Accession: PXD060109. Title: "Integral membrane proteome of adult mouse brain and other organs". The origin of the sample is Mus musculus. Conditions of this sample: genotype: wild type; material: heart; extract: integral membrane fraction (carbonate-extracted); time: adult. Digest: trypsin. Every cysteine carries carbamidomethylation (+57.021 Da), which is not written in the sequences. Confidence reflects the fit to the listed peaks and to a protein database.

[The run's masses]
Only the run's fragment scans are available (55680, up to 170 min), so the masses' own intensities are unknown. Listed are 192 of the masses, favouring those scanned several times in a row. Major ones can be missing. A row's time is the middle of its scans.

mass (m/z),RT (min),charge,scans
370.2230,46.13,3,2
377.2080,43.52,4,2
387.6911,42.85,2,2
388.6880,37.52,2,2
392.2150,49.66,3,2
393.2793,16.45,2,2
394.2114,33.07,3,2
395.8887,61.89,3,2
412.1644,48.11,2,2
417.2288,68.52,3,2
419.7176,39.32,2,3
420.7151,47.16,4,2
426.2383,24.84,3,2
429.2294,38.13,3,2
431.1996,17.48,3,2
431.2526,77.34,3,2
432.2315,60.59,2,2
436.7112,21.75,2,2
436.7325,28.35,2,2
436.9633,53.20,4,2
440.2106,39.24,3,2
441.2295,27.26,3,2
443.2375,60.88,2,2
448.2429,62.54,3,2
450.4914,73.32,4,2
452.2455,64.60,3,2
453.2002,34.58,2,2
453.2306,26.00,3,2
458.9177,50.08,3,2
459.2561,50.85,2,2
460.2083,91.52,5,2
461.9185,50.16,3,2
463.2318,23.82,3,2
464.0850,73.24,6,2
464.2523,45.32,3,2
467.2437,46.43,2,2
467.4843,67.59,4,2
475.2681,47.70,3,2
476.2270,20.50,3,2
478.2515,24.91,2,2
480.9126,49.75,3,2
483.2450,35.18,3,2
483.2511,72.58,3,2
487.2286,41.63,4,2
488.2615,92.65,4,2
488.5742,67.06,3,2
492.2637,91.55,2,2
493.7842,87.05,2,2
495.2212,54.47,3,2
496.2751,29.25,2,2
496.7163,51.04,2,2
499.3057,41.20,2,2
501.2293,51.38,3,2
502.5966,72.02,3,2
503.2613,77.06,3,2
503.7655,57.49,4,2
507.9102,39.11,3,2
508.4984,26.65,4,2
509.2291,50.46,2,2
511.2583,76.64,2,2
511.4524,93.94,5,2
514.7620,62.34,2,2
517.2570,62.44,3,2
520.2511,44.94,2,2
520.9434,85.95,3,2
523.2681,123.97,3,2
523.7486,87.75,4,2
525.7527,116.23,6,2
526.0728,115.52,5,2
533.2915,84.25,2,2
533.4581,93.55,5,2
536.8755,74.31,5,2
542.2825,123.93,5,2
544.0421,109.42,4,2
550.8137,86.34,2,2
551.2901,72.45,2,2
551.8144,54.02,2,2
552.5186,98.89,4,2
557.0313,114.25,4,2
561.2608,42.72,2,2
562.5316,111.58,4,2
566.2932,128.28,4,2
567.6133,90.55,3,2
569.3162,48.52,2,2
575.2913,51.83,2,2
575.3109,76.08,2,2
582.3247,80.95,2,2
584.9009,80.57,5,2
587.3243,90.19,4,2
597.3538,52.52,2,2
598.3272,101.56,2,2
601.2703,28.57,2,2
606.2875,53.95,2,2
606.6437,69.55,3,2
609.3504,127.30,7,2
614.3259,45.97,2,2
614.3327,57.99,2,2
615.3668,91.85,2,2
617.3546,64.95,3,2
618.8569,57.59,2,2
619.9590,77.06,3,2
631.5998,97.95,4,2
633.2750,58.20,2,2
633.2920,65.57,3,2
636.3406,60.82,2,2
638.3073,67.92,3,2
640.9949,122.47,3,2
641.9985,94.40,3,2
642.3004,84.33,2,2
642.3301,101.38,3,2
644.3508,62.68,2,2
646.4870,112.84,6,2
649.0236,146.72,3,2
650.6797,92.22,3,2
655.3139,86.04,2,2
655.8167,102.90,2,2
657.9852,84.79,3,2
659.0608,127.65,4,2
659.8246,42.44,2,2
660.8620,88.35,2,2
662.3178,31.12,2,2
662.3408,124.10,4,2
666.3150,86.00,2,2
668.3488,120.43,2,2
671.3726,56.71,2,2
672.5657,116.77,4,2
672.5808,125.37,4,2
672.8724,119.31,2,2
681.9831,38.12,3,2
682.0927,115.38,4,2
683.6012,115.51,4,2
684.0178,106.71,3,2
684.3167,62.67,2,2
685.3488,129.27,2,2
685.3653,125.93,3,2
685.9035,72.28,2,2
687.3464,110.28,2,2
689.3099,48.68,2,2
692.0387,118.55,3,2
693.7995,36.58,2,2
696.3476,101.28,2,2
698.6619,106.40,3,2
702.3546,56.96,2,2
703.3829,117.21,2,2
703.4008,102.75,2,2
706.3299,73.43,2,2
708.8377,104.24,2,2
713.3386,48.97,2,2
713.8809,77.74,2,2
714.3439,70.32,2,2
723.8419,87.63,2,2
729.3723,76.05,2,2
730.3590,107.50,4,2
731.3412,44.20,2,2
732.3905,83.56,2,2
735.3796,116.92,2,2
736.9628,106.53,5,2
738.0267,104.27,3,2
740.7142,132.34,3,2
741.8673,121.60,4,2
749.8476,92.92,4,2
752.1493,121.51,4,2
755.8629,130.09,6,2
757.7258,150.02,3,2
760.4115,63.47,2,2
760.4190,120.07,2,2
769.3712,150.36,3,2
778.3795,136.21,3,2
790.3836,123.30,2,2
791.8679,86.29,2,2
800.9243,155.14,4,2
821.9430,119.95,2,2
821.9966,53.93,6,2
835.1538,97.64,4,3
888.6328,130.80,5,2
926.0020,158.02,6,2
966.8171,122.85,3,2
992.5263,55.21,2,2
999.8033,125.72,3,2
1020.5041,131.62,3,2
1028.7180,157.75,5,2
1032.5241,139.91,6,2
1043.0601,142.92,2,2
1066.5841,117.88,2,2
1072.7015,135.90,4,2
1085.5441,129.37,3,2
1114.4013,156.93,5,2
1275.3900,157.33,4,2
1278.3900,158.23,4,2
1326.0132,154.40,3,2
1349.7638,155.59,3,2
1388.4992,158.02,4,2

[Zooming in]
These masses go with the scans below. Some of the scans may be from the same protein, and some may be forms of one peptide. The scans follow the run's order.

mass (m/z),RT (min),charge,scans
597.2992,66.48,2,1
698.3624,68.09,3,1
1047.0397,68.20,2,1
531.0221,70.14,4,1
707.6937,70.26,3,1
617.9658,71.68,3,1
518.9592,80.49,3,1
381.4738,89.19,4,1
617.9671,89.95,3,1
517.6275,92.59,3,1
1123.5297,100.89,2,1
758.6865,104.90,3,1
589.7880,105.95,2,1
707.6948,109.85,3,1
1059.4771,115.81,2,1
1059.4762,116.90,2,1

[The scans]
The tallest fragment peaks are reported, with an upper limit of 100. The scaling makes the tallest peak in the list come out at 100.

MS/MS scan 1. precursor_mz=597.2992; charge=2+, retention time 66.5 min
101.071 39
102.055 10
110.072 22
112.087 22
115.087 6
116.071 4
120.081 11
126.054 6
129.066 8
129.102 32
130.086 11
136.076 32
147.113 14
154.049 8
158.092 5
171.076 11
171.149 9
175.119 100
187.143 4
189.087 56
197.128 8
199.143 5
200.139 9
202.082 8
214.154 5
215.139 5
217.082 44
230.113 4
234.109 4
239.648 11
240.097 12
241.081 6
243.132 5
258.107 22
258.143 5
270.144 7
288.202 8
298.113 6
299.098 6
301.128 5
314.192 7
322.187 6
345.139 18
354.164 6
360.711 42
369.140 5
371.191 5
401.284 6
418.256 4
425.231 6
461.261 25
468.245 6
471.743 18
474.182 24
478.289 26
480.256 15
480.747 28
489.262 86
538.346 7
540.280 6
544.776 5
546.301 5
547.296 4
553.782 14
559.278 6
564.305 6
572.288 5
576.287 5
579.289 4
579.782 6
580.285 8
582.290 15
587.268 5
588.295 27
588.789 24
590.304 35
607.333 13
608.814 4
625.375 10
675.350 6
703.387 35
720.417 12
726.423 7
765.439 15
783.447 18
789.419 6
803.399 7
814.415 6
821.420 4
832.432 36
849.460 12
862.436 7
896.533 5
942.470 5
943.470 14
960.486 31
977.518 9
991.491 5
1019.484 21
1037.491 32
Ions assigned:
175.119  y1
478.289  y3
607.333  y4
720.417  y5
360.711  y5^2+
849.460  y6
425.231  y6^2+
977.518  y7
489.262  y7^2+
553.782  y8^2+
217.082  b2
345.139  b3
474.182  b4
587.268  b5
1019.484  b8
158.092  y1-NH3
314.192  y2-NH3
461.261  y3-NH3
590.304  y4-NH3
703.387  y5-NH3
832.432  y6-NH3
960.486  y7-NH3
480.256  y7-H2O^2+
480.747  y7-NH3^2+
544.776  y8-H2O^2+
189.087  a2
991.491  a8
588.295  p-H2O^2+
588.789  p-NH3^2+
215.139  int. EL-CO
230.113  int. EQ-CO
240.097  int. EQ-H2O
243.132  int. EL
258.107  int. EQ
371.191  int. QEL
546.301  int. LEFR
101.071  immonium Q
102.055  immonium E
112.087  immonium R-NH3
120.081  immonium F
Potential peptides:
1) SEQELEFRR | very strong
From: MICOS complex subunit Mic60 (Immt, Q8CAQ8)

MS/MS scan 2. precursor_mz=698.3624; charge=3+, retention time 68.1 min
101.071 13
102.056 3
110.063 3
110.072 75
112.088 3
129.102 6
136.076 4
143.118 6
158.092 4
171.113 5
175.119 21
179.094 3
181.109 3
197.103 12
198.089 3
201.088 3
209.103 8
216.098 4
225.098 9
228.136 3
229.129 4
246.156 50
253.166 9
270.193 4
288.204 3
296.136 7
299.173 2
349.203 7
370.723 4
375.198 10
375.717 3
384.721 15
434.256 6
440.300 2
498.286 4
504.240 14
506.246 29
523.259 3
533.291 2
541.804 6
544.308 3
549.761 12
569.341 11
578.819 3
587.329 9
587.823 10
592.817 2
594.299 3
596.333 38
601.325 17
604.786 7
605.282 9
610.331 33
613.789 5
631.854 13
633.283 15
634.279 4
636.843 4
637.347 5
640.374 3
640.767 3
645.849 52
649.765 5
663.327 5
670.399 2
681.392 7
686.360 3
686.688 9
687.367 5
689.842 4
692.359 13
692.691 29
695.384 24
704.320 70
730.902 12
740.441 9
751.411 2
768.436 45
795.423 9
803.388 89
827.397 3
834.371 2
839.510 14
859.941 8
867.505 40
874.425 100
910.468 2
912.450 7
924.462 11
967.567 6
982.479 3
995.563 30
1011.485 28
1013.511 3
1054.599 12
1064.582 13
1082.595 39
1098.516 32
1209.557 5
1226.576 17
Ions assigned:
175.119  y1
246.156  y2
375.198  y3
504.240  y4
633.283  y5
704.320  y6
803.388  y7
874.425  y8
1011.485  y9
506.246  y9^2+
1098.516  y10
549.761  y10^2+
1226.576  y11
613.789  y11^2+
663.327  y12^2+
827.397  y15^2+
912.450  y17^2+
270.193  b2
440.300  b4
569.341  b5
349.203  b6^2+
768.436  b7
384.721  b7^2+
867.505  b8
434.256  b8^2+
995.563  b9
498.286  b9^2+
1082.595  b10
541.804  b10^2+
610.331  b11^2+
645.849  b12^2+
695.384  b13^2+
730.902  b14^2+
795.423  b15^2+
859.941  b16^2+
924.462  b17^2+
158.092  y1-NH3
229.129  y2-NH3
1209.557  y11-NH3
604.786  y11-H2O^2+
605.282  y11-NH3^2+
689.842  y13-H2O^2+
253.166  b2-NH3
751.411  b7-NH3
375.717  b7-H2O^2+
1064.582  b10-H2O
533.291  b10-NH3^2+
601.325  b11-H2O^2+
636.843  b12-H2O^2+
740.441  a7
839.510  a8
967.567  a9
1054.599  a10
692.359  p-H2O^3+
692.691  p-NH3^3+
143.118  int. GI-CO
171.113  int. GI
181.109  int. HA-CO
197.103  int. SH-CO
198.089  int. QS-H2O
201.088  int. AE
209.103  int. HA
216.098  int. QS
225.098  int. SH
228.136  int. VQ
296.136  int. SHA
299.173  int. QAV
101.071  immonium Q
102.056  immonium E
110.072  immonium H
112.088  immonium R-NH3
637.347  b12-H2O^2+ isotope
Potential peptides:
1) LRGIEQAVQSHAVAEEEAR | very strong
From: MICOS complex subunit Mic60 (Immt, Q8CAQ8)

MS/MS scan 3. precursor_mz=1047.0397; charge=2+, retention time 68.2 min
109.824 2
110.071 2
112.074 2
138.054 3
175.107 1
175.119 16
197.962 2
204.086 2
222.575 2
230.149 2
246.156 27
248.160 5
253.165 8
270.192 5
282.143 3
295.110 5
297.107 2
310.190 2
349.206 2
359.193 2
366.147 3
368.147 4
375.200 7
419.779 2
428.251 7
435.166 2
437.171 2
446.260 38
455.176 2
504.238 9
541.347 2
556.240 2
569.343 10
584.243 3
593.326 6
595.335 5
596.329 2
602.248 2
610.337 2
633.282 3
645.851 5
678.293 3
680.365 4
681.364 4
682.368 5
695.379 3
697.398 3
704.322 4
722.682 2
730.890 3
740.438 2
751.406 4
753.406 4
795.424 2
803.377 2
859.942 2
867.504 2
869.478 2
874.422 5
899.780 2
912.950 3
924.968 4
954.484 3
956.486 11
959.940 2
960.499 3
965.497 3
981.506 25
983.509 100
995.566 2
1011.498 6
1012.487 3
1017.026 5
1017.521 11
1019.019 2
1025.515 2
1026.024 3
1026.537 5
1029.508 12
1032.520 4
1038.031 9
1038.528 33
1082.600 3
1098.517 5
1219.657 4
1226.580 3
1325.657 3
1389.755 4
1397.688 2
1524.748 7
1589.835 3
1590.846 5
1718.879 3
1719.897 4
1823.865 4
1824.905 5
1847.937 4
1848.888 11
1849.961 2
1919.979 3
The same neutral mass as scan 2, in a different charge state and at about the same time. The peaks in common include scan 2's y4, y5, y6, y7, y8, y9, y10 and y11.
Ions assigned:
175.119  y1
246.156  y2
375.200  y3
504.238  y4
633.282  y5
704.322  y6
803.377  y7
874.422  y8
1011.498  y9
1098.517  y10
1226.580  y11
1325.657  y12
1524.748  y14
1823.865  y17
270.192  b2
569.343  b5
697.398  b6
867.504  b8
995.566  b9
1082.600  b10
1219.657  b11
610.337  b11^2+
645.851  b12^2+
1389.755  b13
695.379  b13^2+
730.890  b14^2+
1589.835  b15
795.424  b15^2+
1718.879  b16
859.942  b16^2+
1847.937  b17
981.506  y18-H2O^2+
253.165  b2-NH3
310.190  b3-NH3
680.365  b6-NH3
751.406  b7-NH3
541.347  a5
1038.031  p-H2O^2+
1038.528  p-NH3^2+
110.071  immonium H
1590.846  b15 isotope
Potential peptides:
1) LRGIEQAVQSHAVAEEEAR | very strong
From: MICOS complex subunit Mic60 (Immt, Q8CAQ8)

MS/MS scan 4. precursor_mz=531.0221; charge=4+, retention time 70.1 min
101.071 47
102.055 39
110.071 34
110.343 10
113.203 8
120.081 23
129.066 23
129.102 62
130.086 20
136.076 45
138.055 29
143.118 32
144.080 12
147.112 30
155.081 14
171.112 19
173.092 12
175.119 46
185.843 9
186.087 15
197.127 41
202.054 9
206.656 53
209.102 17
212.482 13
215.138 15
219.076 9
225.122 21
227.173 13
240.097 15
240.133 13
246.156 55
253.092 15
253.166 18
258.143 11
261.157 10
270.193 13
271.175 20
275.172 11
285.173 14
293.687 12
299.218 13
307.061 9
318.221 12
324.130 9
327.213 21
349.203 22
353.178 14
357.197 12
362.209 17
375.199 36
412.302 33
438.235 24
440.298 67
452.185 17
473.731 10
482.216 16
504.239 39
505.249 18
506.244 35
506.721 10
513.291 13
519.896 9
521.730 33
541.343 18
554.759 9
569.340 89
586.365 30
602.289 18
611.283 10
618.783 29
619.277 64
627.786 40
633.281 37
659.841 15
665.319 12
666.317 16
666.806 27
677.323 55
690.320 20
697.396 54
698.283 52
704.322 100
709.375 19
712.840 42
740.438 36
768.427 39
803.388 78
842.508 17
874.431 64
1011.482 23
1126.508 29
Against scan 2, the neutral mass is about 27.99 Da heavier. The peaks in common include scan 2's y3, y4, y5, y6, y7, y8, y9 and y9^2+. Moved by the same mass, divided by the ion's charge: that scan's b12^2+ to 659.841, b13^2+ to 709.375, y10 to 1126.508, y11^2+ to 627.786, y12^2+ to 677.323.
Ions assigned:
175.119  y1
246.156  y2
375.199  y3
504.239  y4
633.281  y5
704.322  y6
803.388  y7
874.431  y8
1011.482  y9
506.244  y9^2+
1126.508  y10
627.786  y11^2+
677.323  y12^2+
712.840  y13^2+
270.193  b2
327.213  b3
440.298  b4
569.340  b5
285.173  b5^2+
697.396  b6
349.203  b6^2+
768.427  b7
659.841  b12^2+
709.375  b13^2+
554.759  y10-H2O^2+
618.783  y11-H2O^2+
619.277  y11-NH3^2+
253.166  b2-NH3
299.218  a3
412.302  a4
541.343  a5
740.438  a7
143.118  int. GI-CO
171.112  int. GI
209.102  int. HA
253.092  int. S[Formyl]H
324.130  int. S[Formyl]HA
452.185  int. QS[Formyl]HA
101.071  immonium Q
102.055  immonium E
110.071  immonium H
Potential peptides:
1) LRGIEQAVQS[Formyl]HAVAEEEAR | strong
From: MICOS complex subunit Mic60 (Immt, Q8CAQ8)

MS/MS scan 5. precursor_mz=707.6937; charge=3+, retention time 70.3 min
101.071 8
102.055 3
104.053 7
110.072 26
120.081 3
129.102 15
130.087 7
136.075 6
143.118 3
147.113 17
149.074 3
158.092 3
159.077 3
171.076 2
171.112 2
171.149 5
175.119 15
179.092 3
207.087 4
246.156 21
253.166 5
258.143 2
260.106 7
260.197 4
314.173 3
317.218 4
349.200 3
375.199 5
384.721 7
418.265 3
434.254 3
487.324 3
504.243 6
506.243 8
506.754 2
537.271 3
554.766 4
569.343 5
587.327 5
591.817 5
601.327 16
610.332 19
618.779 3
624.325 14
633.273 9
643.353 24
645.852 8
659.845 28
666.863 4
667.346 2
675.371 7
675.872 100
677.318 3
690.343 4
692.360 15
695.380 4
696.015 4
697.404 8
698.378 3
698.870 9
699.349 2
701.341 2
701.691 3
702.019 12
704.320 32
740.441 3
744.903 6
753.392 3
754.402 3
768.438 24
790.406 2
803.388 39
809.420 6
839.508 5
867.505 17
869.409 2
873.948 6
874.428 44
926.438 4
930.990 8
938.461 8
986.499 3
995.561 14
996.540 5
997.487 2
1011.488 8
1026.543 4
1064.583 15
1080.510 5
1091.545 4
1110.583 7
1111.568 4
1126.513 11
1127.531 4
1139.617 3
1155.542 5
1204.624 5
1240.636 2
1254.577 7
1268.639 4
The same neutral mass as scan 4, at another charge and at about the same time. The peaks in common include scan 4's y5, y6, y7, y8, y9, y9^2+, y10 and y12^2+.
Ions assigned:
175.119  y1
246.156  y2
375.199  y3
504.243  y4
633.273  y5
704.320  y6
803.388  y7
874.428  y8
1011.488  y9
506.243  y9^2+
1126.513  y10
1254.577  y11
677.318  y12^2+
926.438  y17^2+
569.343  b5
697.404  b6
349.200  b6^2+
768.438  b7
384.721  b7^2+
867.505  b8
434.254  b8^2+
995.561  b9
1110.583  b10
624.325  b11^2+
659.845  b12^2+
744.903  b14^2+
809.420  b15^2+
873.948  b16^2+
938.461  b17^2+
158.092  y1-NH3
618.779  y11-H2O^2+
253.166  b2-NH3
740.441  a7
839.508  a8
701.691  p-H2O^3+
702.019  p-NH3^3+
143.118  int. GI-CO
171.112  int. GI
101.071  immonium Q
102.055  immonium E
110.072  immonium H
Potential peptides:
1) LRGIEQAVQS[Formyl]HAVAEEEAR | strong
From: MICOS complex subunit Mic60 (Immt, Q8CAQ8)

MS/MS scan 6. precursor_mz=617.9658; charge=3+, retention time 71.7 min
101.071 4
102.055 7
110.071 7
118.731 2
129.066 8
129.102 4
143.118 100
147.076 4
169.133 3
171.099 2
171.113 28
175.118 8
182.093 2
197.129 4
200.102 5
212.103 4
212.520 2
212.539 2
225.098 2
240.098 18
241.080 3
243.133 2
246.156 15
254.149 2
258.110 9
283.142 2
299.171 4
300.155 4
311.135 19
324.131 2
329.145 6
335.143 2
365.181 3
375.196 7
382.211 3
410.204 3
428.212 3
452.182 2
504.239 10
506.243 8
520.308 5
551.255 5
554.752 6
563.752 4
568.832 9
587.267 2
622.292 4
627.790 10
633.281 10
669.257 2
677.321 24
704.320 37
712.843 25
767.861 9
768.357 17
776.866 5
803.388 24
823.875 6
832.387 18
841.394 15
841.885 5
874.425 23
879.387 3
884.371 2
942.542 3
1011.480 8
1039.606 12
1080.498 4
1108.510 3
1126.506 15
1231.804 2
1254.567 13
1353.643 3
Against scan 5, this peptide measures about 269.18 Da lighter. Recurring here: that scan's y6, y7, y8, y9, y9^2+, y10, y11 and y12^2+. Moved by the same mass: scan 5's b5 to 300.155 (b3 here), b6 to 428.212 (b4 here), b10 to 841.394 (b8 here).
Ions assigned:
175.118  y1
246.156  y2
375.196  y3
504.239  y4
633.281  y5
704.320  y6
803.388  y7
874.425  y8
1011.480  y9
506.243  y9^2+
1126.506  y10
563.752  y10^2+
1254.567  y11
627.790  y11^2+
1353.643  y12
677.321  y12^2+
712.843  y13^2+
776.866  y14^2+
171.113  b2
300.155  b3
428.212  b4
841.394  b8
1108.510  y10-H2O
554.752  y10-H2O^2+
767.861  y14-H2O^2+
768.357  y14-NH3^2+
832.387  y15-H2O^2+
410.204  b4-H2O
143.118  a2
200.102  int. QA
240.098  int. EQ-H2O
243.133  int. IE
258.110  int. EQ
299.171  int. QAV
311.135  int. EQA-H2O
324.131  int. S[Formyl]HA
329.145  int. EQA
101.071  immonium Q
102.055  immonium E
110.071  immonium H
Potential peptides:
1) GIEQAVQS[Formyl]HAVAEEEAR | strong
From: MICOS complex subunit Mic60 (Immt, Q8CAQ8)

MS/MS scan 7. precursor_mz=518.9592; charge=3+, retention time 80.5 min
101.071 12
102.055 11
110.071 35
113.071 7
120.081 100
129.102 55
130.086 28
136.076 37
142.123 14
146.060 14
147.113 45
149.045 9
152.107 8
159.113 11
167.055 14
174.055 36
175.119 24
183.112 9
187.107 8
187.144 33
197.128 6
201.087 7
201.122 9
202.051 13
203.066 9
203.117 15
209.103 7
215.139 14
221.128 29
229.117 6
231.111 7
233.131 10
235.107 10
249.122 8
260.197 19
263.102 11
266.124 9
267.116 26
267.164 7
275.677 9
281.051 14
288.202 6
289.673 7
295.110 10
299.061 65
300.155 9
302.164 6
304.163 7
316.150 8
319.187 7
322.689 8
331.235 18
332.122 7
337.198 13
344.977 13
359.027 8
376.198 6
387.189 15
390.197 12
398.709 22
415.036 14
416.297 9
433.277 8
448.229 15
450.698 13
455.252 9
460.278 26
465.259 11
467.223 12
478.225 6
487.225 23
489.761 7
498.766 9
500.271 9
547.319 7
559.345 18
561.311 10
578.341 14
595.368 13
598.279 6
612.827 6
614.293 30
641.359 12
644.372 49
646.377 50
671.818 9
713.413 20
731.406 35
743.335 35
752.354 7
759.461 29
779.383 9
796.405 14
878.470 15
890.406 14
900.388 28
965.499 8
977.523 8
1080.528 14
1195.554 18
Ions assigned:
147.113  y1
260.197  y2
331.235  y3
460.278  y4
559.345  y5
646.377  y6
759.461  y7
977.523  y8
337.198  b3
465.259  b4
233.131  b4^2+
578.341  b5
289.673  b5^2+
796.405  b6
398.709  b6^2+
455.252  b7^2+
498.766  b8^2+
612.827  b10^2+
129.102  y1-H2O
130.086  y1-NH3
183.112  b2-NH3
319.187  b3-H2O
448.229  b4-NH3
561.311  b5-NH3
779.383  b6-NH3
390.197  b6-NH3^2+
489.761  b8-H2O^2+
300.155  int. VEA
316.150  int. SVE
387.189  int. SVEA
101.071  immonium Q
102.055  immonium E
110.071  immonium H
Potential peptides:
1) KAHQLW[Dioxidation]LSVEALK | strong
From: MICOS complex subunit Mic60 (Immt, Q8CAQ8)

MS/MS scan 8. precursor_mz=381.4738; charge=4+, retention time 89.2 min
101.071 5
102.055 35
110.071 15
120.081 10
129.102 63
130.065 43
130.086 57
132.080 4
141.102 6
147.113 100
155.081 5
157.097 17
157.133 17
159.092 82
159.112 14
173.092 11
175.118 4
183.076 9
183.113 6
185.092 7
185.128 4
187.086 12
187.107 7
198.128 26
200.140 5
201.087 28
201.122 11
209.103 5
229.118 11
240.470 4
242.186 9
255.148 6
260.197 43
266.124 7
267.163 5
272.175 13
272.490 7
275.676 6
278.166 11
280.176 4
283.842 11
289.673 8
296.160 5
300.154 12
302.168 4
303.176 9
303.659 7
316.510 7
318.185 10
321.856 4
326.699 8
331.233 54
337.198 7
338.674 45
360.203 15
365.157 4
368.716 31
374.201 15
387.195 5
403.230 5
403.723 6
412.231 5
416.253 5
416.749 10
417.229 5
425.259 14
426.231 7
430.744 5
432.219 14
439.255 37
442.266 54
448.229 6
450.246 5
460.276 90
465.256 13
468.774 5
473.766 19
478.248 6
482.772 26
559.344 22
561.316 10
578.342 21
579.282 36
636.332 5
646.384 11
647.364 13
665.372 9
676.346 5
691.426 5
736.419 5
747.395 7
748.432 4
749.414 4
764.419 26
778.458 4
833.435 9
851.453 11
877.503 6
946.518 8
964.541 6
Compared with scan 7, the neutral mass is about 31.99 Da lighter. Recurring here: that scan's b4, b5, b5^2+, y1, y2, y3, y4 and y5. Shifted by that mass, divided by the ion's charge: scan 7's b6 to 764.419, b7^2+ to 439.255, b8^2+ to 482.772.
Ions assigned:
147.113  y1
260.197  y2
331.233  y3
460.276  y4
559.344  y5
280.176  y5^2+
200.140  b2
337.198  b3
465.256  b4
578.342  b5
289.673  b5^2+
764.419  b6
877.503  b7
439.255  b7^2+
964.541  b8
482.772  b8^2+
129.102  y1-H2O
130.086  y1-NH3
242.186  y2-H2O
442.266  y4-H2O
183.113  b2-NH3
448.229  b4-NH3
561.316  b5-NH3
747.395  b6-NH3
374.201  b6-NH3^2+
430.744  b7-NH3^2+
946.518  b8-H2O
473.766  b8-H2O^2+
736.419  a6
157.133  int. AL-CO
159.112  int. SV-CO
173.092  int. EA-CO
183.076  int. EA-H2O
185.128  int. AL
187.107  int. SV
201.087  int. EA
201.122  int. LS
209.103  int. AH
229.118  int. VE
266.124  int. HQ
300.154  int. VEA
450.246  int. AHQL
101.071  immonium Q
102.055  immonium E
110.071  immonium H
159.092  immonium W
Potential peptides:
1) KAHQLWLSVEALK | very strong
From: MICOS complex subunit Mic60 (Immt, Q8CAQ8)

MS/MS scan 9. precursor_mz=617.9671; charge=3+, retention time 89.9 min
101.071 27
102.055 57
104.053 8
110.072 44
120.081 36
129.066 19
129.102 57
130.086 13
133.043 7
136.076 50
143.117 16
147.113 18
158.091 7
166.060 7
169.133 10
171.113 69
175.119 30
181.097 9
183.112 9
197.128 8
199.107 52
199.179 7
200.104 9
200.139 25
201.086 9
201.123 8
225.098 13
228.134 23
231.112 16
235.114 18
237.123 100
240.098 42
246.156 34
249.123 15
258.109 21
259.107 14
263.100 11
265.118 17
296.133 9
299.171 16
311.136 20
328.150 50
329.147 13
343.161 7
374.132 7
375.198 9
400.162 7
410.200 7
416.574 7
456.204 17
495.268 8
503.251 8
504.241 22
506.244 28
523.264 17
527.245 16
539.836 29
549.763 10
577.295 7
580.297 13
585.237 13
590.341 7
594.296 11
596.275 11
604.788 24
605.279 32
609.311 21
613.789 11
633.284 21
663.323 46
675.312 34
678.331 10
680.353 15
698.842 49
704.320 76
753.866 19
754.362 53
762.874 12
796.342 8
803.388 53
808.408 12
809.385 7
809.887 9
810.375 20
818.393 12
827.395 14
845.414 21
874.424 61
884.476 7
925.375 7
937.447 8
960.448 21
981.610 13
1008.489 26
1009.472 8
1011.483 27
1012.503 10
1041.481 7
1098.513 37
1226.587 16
Same precursor as scan 6, but 18 min later. A modification may sit on another residue here, which would move the fragments between the two sites. Shared peaks include scan 6's y3, y4, y5, y6, y7, y8, y9 and y9^2+.
Ions assigned:
175.119  y1
246.156  y2
375.198  y3
504.241  y4
633.284  y5
704.320  y6
803.388  y7
874.424  y8
1011.483  y9
506.244  y9^2+
1098.513  y10
549.763  y10^2+
1226.587  y11
613.789  y11^2+
663.323  y12^2+
698.842  y13^2+
762.874  y14^2+
827.395  y15^2+
199.107  b2
328.150  b3
456.204  b4
527.245  b5
754.362  b7
158.091  y1-NH3
604.788  y11-H2O^2+
605.279  y11-NH3^2+
753.866  y14-H2O^2+
818.393  y15-H2O^2+
181.097  b2-H2O
960.448  b9-H2O
171.113  a2
200.104  int. QA
200.139  int. VQ-CO
201.086  int. AE
225.098  int. SH
228.134  int. VQ
240.098  int. EQ-H2O
258.109  int. EQ
296.133  int. SHA
299.171  int. QAV
311.136  int. EQA-H2O
329.147  int. EQA
101.071  immonium Q
102.055  immonium E
110.072  immonium H
Potential peptides:
1) [Formyl]-GIEQAVQSHAVAEEEAR | moderate
From: MICOS complex subunit Mic60 (Immt, Q8CAQ8), if the peptide is right

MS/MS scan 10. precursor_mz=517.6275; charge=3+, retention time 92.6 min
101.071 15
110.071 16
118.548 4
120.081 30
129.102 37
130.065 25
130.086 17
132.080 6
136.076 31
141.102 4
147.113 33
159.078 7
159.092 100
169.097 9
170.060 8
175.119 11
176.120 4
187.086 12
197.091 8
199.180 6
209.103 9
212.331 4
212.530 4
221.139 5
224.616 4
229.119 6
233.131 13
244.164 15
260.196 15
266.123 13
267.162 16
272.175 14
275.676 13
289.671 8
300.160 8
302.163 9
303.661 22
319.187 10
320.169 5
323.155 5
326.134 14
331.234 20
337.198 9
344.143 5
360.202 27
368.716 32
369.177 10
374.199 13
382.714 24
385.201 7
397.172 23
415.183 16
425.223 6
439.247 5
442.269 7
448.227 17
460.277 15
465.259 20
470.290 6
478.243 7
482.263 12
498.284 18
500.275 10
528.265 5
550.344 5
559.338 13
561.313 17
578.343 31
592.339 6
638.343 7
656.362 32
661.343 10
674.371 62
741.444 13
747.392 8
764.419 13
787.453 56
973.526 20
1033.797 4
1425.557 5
Relative to scan 8, this peptide measures about 27.99 Da heavier. The peaks in common include scan 8's b5, b5^2+, b6, y1, y2, y3, y4 and y5.
Ions assigned:
147.113  y1
260.196  y2
331.234  y3
460.277  y4
559.338  y5
674.371  y6
787.453  y7
973.526  y8
337.198  b3
465.259  b4
233.131  b4^2+
578.343  b5
289.671  b5^2+
764.419  b6
382.714  b6^2+
129.102  y1-H2O
130.086  y1-NH3
442.269  y4-H2O
656.362  y6-H2O
319.187  b3-H2O
320.169  b3-NH3
448.227  b4-NH3
224.616  b4-NH3^2+
561.313  b5-NH3
747.392  b6-NH3
374.199  b6-NH3^2+
550.344  a5
209.103  int. AH
229.119  int. LS[Formyl]
266.123  int. HQ
326.134  int. S[Formyl]VE-H2O
344.143  int. S[Formyl]VE
415.183  int. S[Formyl]VEA
101.071  immonium Q
110.071  immonium H
159.092  immonium W
Potential peptides:
1) KAHQLWLS[Formyl]VEALK | strong
From: MICOS complex subunit Mic60 (Immt, Q8CAQ8)

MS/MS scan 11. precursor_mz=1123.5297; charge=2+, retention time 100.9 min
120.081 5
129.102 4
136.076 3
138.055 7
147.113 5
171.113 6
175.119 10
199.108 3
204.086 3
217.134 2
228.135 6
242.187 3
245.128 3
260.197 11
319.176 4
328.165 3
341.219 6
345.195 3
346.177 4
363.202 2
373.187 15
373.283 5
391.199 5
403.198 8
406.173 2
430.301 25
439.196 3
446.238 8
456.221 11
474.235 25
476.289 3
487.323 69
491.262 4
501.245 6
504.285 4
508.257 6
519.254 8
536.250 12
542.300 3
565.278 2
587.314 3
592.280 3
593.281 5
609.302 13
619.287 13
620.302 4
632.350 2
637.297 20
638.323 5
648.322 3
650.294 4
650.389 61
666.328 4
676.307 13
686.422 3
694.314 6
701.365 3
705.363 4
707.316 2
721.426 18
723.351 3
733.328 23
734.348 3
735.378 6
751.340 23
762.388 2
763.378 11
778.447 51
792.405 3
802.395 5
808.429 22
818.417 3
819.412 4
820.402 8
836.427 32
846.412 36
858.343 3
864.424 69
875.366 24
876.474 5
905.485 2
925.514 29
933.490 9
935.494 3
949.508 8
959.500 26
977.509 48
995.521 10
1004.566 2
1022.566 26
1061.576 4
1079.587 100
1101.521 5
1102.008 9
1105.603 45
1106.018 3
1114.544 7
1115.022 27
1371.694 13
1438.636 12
Ions assigned:
175.119  y1
808.429  y7
1371.694  y12
501.245  b4
875.366  b7
1438.636  b12
858.343  b7-NH3
1114.544  p-H2O^2+
1115.022  p-NH3^2+
120.081  immonium F
136.076  immonium Y
Potential peptides:
1) RSQEQMDSFTLDINTAYAR | weak
From: MICOS complex subunit Mic60 (Immt, Q8CAQ8), if the peptide is right

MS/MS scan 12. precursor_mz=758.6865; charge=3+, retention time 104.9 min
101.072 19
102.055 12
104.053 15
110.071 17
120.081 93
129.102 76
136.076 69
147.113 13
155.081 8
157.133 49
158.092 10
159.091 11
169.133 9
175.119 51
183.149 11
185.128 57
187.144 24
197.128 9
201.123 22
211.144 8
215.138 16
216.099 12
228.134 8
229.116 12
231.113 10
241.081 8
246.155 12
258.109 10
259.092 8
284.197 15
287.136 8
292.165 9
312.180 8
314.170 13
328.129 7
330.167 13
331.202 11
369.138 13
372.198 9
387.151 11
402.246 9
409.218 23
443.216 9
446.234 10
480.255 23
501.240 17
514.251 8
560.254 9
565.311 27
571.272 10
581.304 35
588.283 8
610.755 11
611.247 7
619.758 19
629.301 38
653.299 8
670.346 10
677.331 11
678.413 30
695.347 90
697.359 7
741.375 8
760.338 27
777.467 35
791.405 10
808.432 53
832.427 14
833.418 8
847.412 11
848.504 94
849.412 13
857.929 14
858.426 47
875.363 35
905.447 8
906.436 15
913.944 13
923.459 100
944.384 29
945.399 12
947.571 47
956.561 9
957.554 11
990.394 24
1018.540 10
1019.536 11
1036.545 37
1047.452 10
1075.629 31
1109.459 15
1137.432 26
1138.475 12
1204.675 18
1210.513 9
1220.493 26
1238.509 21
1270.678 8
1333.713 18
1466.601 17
Ions assigned:
175.119  y1
246.155  y2
409.218  y3
480.255  y4
581.304  y5
695.347  y6
808.432  y7
923.459  y8
1036.545  y9
372.198  b3
501.240  b4
629.301  b5
760.338  b6
875.363  b7
1109.459  b9
1238.509  b10
619.758  b10^2+
1466.601  b12
158.092  y1-NH3
677.331  y6-H2O
791.405  y7-NH3
905.447  y8-H2O
906.436  y8-NH3
1018.540  y9-H2O
944.384  b8-H2O
1220.493  b10-H2O
610.755  b10-H2O^2+
611.247  b10-NH3^2+
1210.513  a10
201.123  int. LD-CO
216.099  int. SQ
228.134  int. IN
229.116  int. LD
258.109  int. QE
287.136  int. NTA
101.072  immonium Q
102.055  immonium E
104.053  immonium M
120.081  immonium F
136.076  immonium Y
1019.536  y9-H2O isotope
Potential peptides:
1) RSQEQMDSFT[Formyl]LDINTAYAR | weak
2) RSQEQMDS[Formyl]FTLDINTAYAR | very weak
These differ only in where the modification sits.
From: MICOS complex subunit Mic60 (Immt, Q8CAQ8)

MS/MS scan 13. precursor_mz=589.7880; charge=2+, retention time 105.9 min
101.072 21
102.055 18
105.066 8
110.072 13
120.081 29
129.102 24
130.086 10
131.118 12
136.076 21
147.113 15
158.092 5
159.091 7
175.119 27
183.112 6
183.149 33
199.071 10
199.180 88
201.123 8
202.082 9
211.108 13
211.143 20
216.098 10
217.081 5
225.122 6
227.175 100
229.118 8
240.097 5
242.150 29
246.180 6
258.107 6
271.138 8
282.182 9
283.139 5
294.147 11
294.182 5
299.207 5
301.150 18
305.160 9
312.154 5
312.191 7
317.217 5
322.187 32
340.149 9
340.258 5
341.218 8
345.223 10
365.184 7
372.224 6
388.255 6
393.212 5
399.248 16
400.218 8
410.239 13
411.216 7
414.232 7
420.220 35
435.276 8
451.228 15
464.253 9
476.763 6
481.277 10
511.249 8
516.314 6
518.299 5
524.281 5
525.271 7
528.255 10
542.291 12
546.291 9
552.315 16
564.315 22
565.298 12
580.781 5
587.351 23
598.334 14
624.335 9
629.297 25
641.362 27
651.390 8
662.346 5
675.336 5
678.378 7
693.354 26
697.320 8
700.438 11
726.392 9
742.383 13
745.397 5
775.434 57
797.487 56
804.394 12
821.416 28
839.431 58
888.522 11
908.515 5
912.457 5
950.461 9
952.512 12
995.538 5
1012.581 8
Ions assigned:
175.119  y1
322.187  y2
451.228  y3
564.315  y4
693.354  y5
821.416  y6
411.216  y6^2+
950.461  y7
229.118  b2
158.092  y1-NH3
305.160  y2-NH3
804.394  y6-NH3
211.108  b2-H2O
340.149  b3-H2O
201.123  a2
580.781  p-H2O^2+
101.072  immonium Q
102.055  immonium E
120.081  immonium F
Potential peptides:
1) [Formyl]-LSEQELEFR | moderate
2) LS[Formyl]EQELEFR | very weak
These differ only in where the modification sits.
From: MICOS complex subunit Mic60 (Immt, Q8CAQ8)

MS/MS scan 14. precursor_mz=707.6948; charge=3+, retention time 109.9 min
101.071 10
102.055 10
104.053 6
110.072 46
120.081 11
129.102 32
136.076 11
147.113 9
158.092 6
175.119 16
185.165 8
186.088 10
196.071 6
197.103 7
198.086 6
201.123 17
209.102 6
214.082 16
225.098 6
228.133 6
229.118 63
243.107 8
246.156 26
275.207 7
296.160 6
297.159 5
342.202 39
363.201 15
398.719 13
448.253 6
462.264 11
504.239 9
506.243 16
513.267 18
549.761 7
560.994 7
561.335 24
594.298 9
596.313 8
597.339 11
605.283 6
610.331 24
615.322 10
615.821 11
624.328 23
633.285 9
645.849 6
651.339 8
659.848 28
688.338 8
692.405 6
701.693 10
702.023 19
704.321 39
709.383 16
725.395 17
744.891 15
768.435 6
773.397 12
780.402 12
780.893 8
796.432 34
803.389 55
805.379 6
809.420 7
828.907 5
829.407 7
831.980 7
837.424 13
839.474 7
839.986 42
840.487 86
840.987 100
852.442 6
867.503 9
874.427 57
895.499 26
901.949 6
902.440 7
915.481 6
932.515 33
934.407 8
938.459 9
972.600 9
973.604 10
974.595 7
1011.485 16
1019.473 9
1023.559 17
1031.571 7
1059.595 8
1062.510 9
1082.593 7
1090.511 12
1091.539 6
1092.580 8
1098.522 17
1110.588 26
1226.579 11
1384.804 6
Ions assigned:
175.119  y1
246.156  y2
504.239  y4
633.285  y5
704.321  y6
803.389  y7
874.427  y8
1011.485  y9
506.243  y9^2+
1098.522  y10
549.761  y10^2+
1226.579  y11
597.339  b5
725.395  b6
363.201  b6^2+
796.432  b7
398.719  b7^2+
895.499  b8
448.253  b8^2+
1023.559  b9
1110.588  b10
624.328  b11^2+
659.848  b12^2+
709.383  b13^2+
809.420  b15^2+
938.459  b17^2+
158.092  y1-NH3
605.283  y11-NH3^2+
1092.580  b10-H2O
615.322  b11-H2O^2+
615.821  b11-NH3^2+
651.339  b12-NH3^2+
768.435  a7
867.503  a8
1082.593  a10
701.693  p-H2O^3+
702.023  p-NH3^3+
197.103  int. SH-CO
209.102  int. HA
225.098  int. SH
228.133  int. VQ
101.071  immonium Q
102.055  immonium E
110.072  immonium H
Potential peptides:
1) [Formyl]-LRGIEQAVQSHAVAEEEAR | very weak
From: MICOS complex subunit Mic60 (Immt, Q8CAQ8), if the peptide is right

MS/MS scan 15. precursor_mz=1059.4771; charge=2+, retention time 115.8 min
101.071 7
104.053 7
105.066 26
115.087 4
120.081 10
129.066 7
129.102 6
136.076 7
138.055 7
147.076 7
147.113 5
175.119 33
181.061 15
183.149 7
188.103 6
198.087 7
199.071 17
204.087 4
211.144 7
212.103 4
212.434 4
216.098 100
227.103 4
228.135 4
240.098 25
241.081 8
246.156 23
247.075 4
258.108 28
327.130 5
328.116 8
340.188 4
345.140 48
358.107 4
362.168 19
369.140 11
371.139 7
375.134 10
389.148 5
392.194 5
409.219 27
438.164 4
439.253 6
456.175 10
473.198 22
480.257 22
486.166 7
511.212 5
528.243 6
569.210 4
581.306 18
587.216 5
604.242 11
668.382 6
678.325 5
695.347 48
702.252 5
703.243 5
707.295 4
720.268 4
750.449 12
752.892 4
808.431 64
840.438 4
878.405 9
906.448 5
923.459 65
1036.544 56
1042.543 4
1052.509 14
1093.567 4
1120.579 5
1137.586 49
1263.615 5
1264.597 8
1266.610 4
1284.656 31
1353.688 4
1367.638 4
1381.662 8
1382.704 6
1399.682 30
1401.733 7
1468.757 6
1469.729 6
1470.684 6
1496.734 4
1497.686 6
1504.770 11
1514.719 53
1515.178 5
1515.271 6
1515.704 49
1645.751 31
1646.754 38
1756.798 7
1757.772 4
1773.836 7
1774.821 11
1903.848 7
Ions assigned:
175.119  y1
246.156  y2
409.219  y3
480.257  y4
581.306  y5
695.347  y6
808.431  y7
923.459  y8
1036.544  y9
1137.586  y10
1284.656  y11
1399.682  y12
1514.719  y13
1645.751  y14
216.098  b2
345.140  b3
473.198  b4
604.242  b5
392.194  y3-NH3
678.325  y6-NH3
1381.662  y12-H2O
1497.686  y13-NH3
1756.798  y15-NH3
878.405  y15-H2O^2+
198.087  b2-H2O
199.071  b2-NH3
327.130  b3-H2O
328.116  b3-NH3
456.175  b4-NH3
587.216  b5-NH3
188.103  a2
228.135  int. IN
240.098  int. QE-H2O
247.075  int. MD
258.108  int. QE
371.139  int. EQM-H2O
375.134  int. QMD
389.148  int. EQM
101.071  immonium Q
104.053  immonium M
120.081  immonium F
136.076  immonium Y
1646.754  y14 isotope
Potential peptides:
1) SQEQMDS[Formyl]FTLDINTAYAR | strong
From: MICOS complex subunit Mic60 (Immt, Q8CAQ8)

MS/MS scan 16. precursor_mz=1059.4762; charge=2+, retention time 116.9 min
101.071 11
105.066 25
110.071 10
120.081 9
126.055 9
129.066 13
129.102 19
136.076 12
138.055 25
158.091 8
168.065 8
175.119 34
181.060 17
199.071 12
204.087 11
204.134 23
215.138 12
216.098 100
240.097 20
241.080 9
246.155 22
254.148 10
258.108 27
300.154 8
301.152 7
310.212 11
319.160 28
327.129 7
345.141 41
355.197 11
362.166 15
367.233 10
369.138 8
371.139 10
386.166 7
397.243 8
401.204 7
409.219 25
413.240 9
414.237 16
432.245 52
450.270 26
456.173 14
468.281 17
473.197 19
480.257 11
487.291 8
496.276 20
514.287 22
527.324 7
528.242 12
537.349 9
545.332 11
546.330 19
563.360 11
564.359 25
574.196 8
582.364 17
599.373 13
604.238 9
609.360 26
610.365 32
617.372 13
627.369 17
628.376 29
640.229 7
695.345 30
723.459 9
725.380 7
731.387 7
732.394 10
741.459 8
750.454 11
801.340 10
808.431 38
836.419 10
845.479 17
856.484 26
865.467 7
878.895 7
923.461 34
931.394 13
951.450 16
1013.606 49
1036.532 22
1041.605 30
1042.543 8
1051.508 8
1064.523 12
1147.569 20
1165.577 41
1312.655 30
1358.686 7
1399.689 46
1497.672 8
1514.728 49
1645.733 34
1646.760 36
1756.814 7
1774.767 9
Same precursor as scan 15. A modification may sit on another residue here, which would move the fragments between the two sites. Recurring here: that scan's y4, y6, y7, y8, y9, y12, y13 and y14.
Ions assigned:
175.119  y1
246.155  y2
409.219  y3
480.257  y4
695.345  y6
808.431  y7
923.461  y8
1036.532  y9
1165.577  y10
1312.655  y11
1399.689  y12
1514.728  y13
1645.733  y14
216.098  b2
345.141  b3
473.197  b4
604.238  b5
158.091  y1-NH3
1147.569  y10-H2O
1497.672  y13-NH3
1756.814  y15-NH3
878.895  y15-NH3^2+
199.071  b2-NH3
327.129  b3-H2O
456.173  b4-NH3
386.166  int. QEQ
101.071  immonium Q
120.081  immonium F
136.076  immonium Y
Potential peptides:
1) SQEQMDSFT[Formyl]LDINTAYAR | strong
From: MICOS complex subunit Mic60 (Immt, Q8CAQ8)

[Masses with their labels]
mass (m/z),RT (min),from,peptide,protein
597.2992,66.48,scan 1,SEQELEFRR,Immt
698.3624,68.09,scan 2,LRGIEQAVQSHAVAEEEAR,Immt
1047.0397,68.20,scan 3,LRGIEQAVQSHAVAEEEAR,Immt
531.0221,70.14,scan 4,LRGIEQAVQS[Formyl]HAVAEEEAR,Immt
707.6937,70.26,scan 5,LRGIEQAVQS[Formyl]HAVAEEEAR,Immt
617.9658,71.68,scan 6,GIEQAVQS[Formyl]HAVAEEEAR,Immt
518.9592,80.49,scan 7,KAHQLW[Dioxidation]LSVEALK,Immt
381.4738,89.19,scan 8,KAHQLWLSVEALK,Immt
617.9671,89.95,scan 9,[Formyl]-GIEQAVQSHAVAEEEAR (uncertain),"Immt, if the peptide is right"
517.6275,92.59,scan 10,KAHQLWLS[Formyl]VEALK,Immt
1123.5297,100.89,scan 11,RSQEQMDSFTLDINTAYAR (uncertain),"Immt, if the peptide is right"
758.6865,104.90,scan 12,RSQEQMDSFT[Formyl]LDINTAYAR (site uncertain),Immt
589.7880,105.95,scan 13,[Formyl]-LSEQELEFR (site uncertain),Immt
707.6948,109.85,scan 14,[Formyl]-LRGIEQAVQSHAVAEEEAR (only a guess),"Immt, if the peptide is right"
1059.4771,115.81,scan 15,SQEQMDS[Formyl]FTLDINTAYAR,Immt
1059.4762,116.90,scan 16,SQEQMDSFT[Formyl]LDINTAYAR,Immt

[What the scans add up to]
- Scans 1, 2, 3, 4, 5, 6, 7, 8, 10, 12, 13, 15 and 16: 7 peptides of MICOS complex subunit Mic60 (Immt, Q8CAQ8). These scans cover residues 516-576 of its 757 residues. Scans 9, 11 and 14 may belong here too.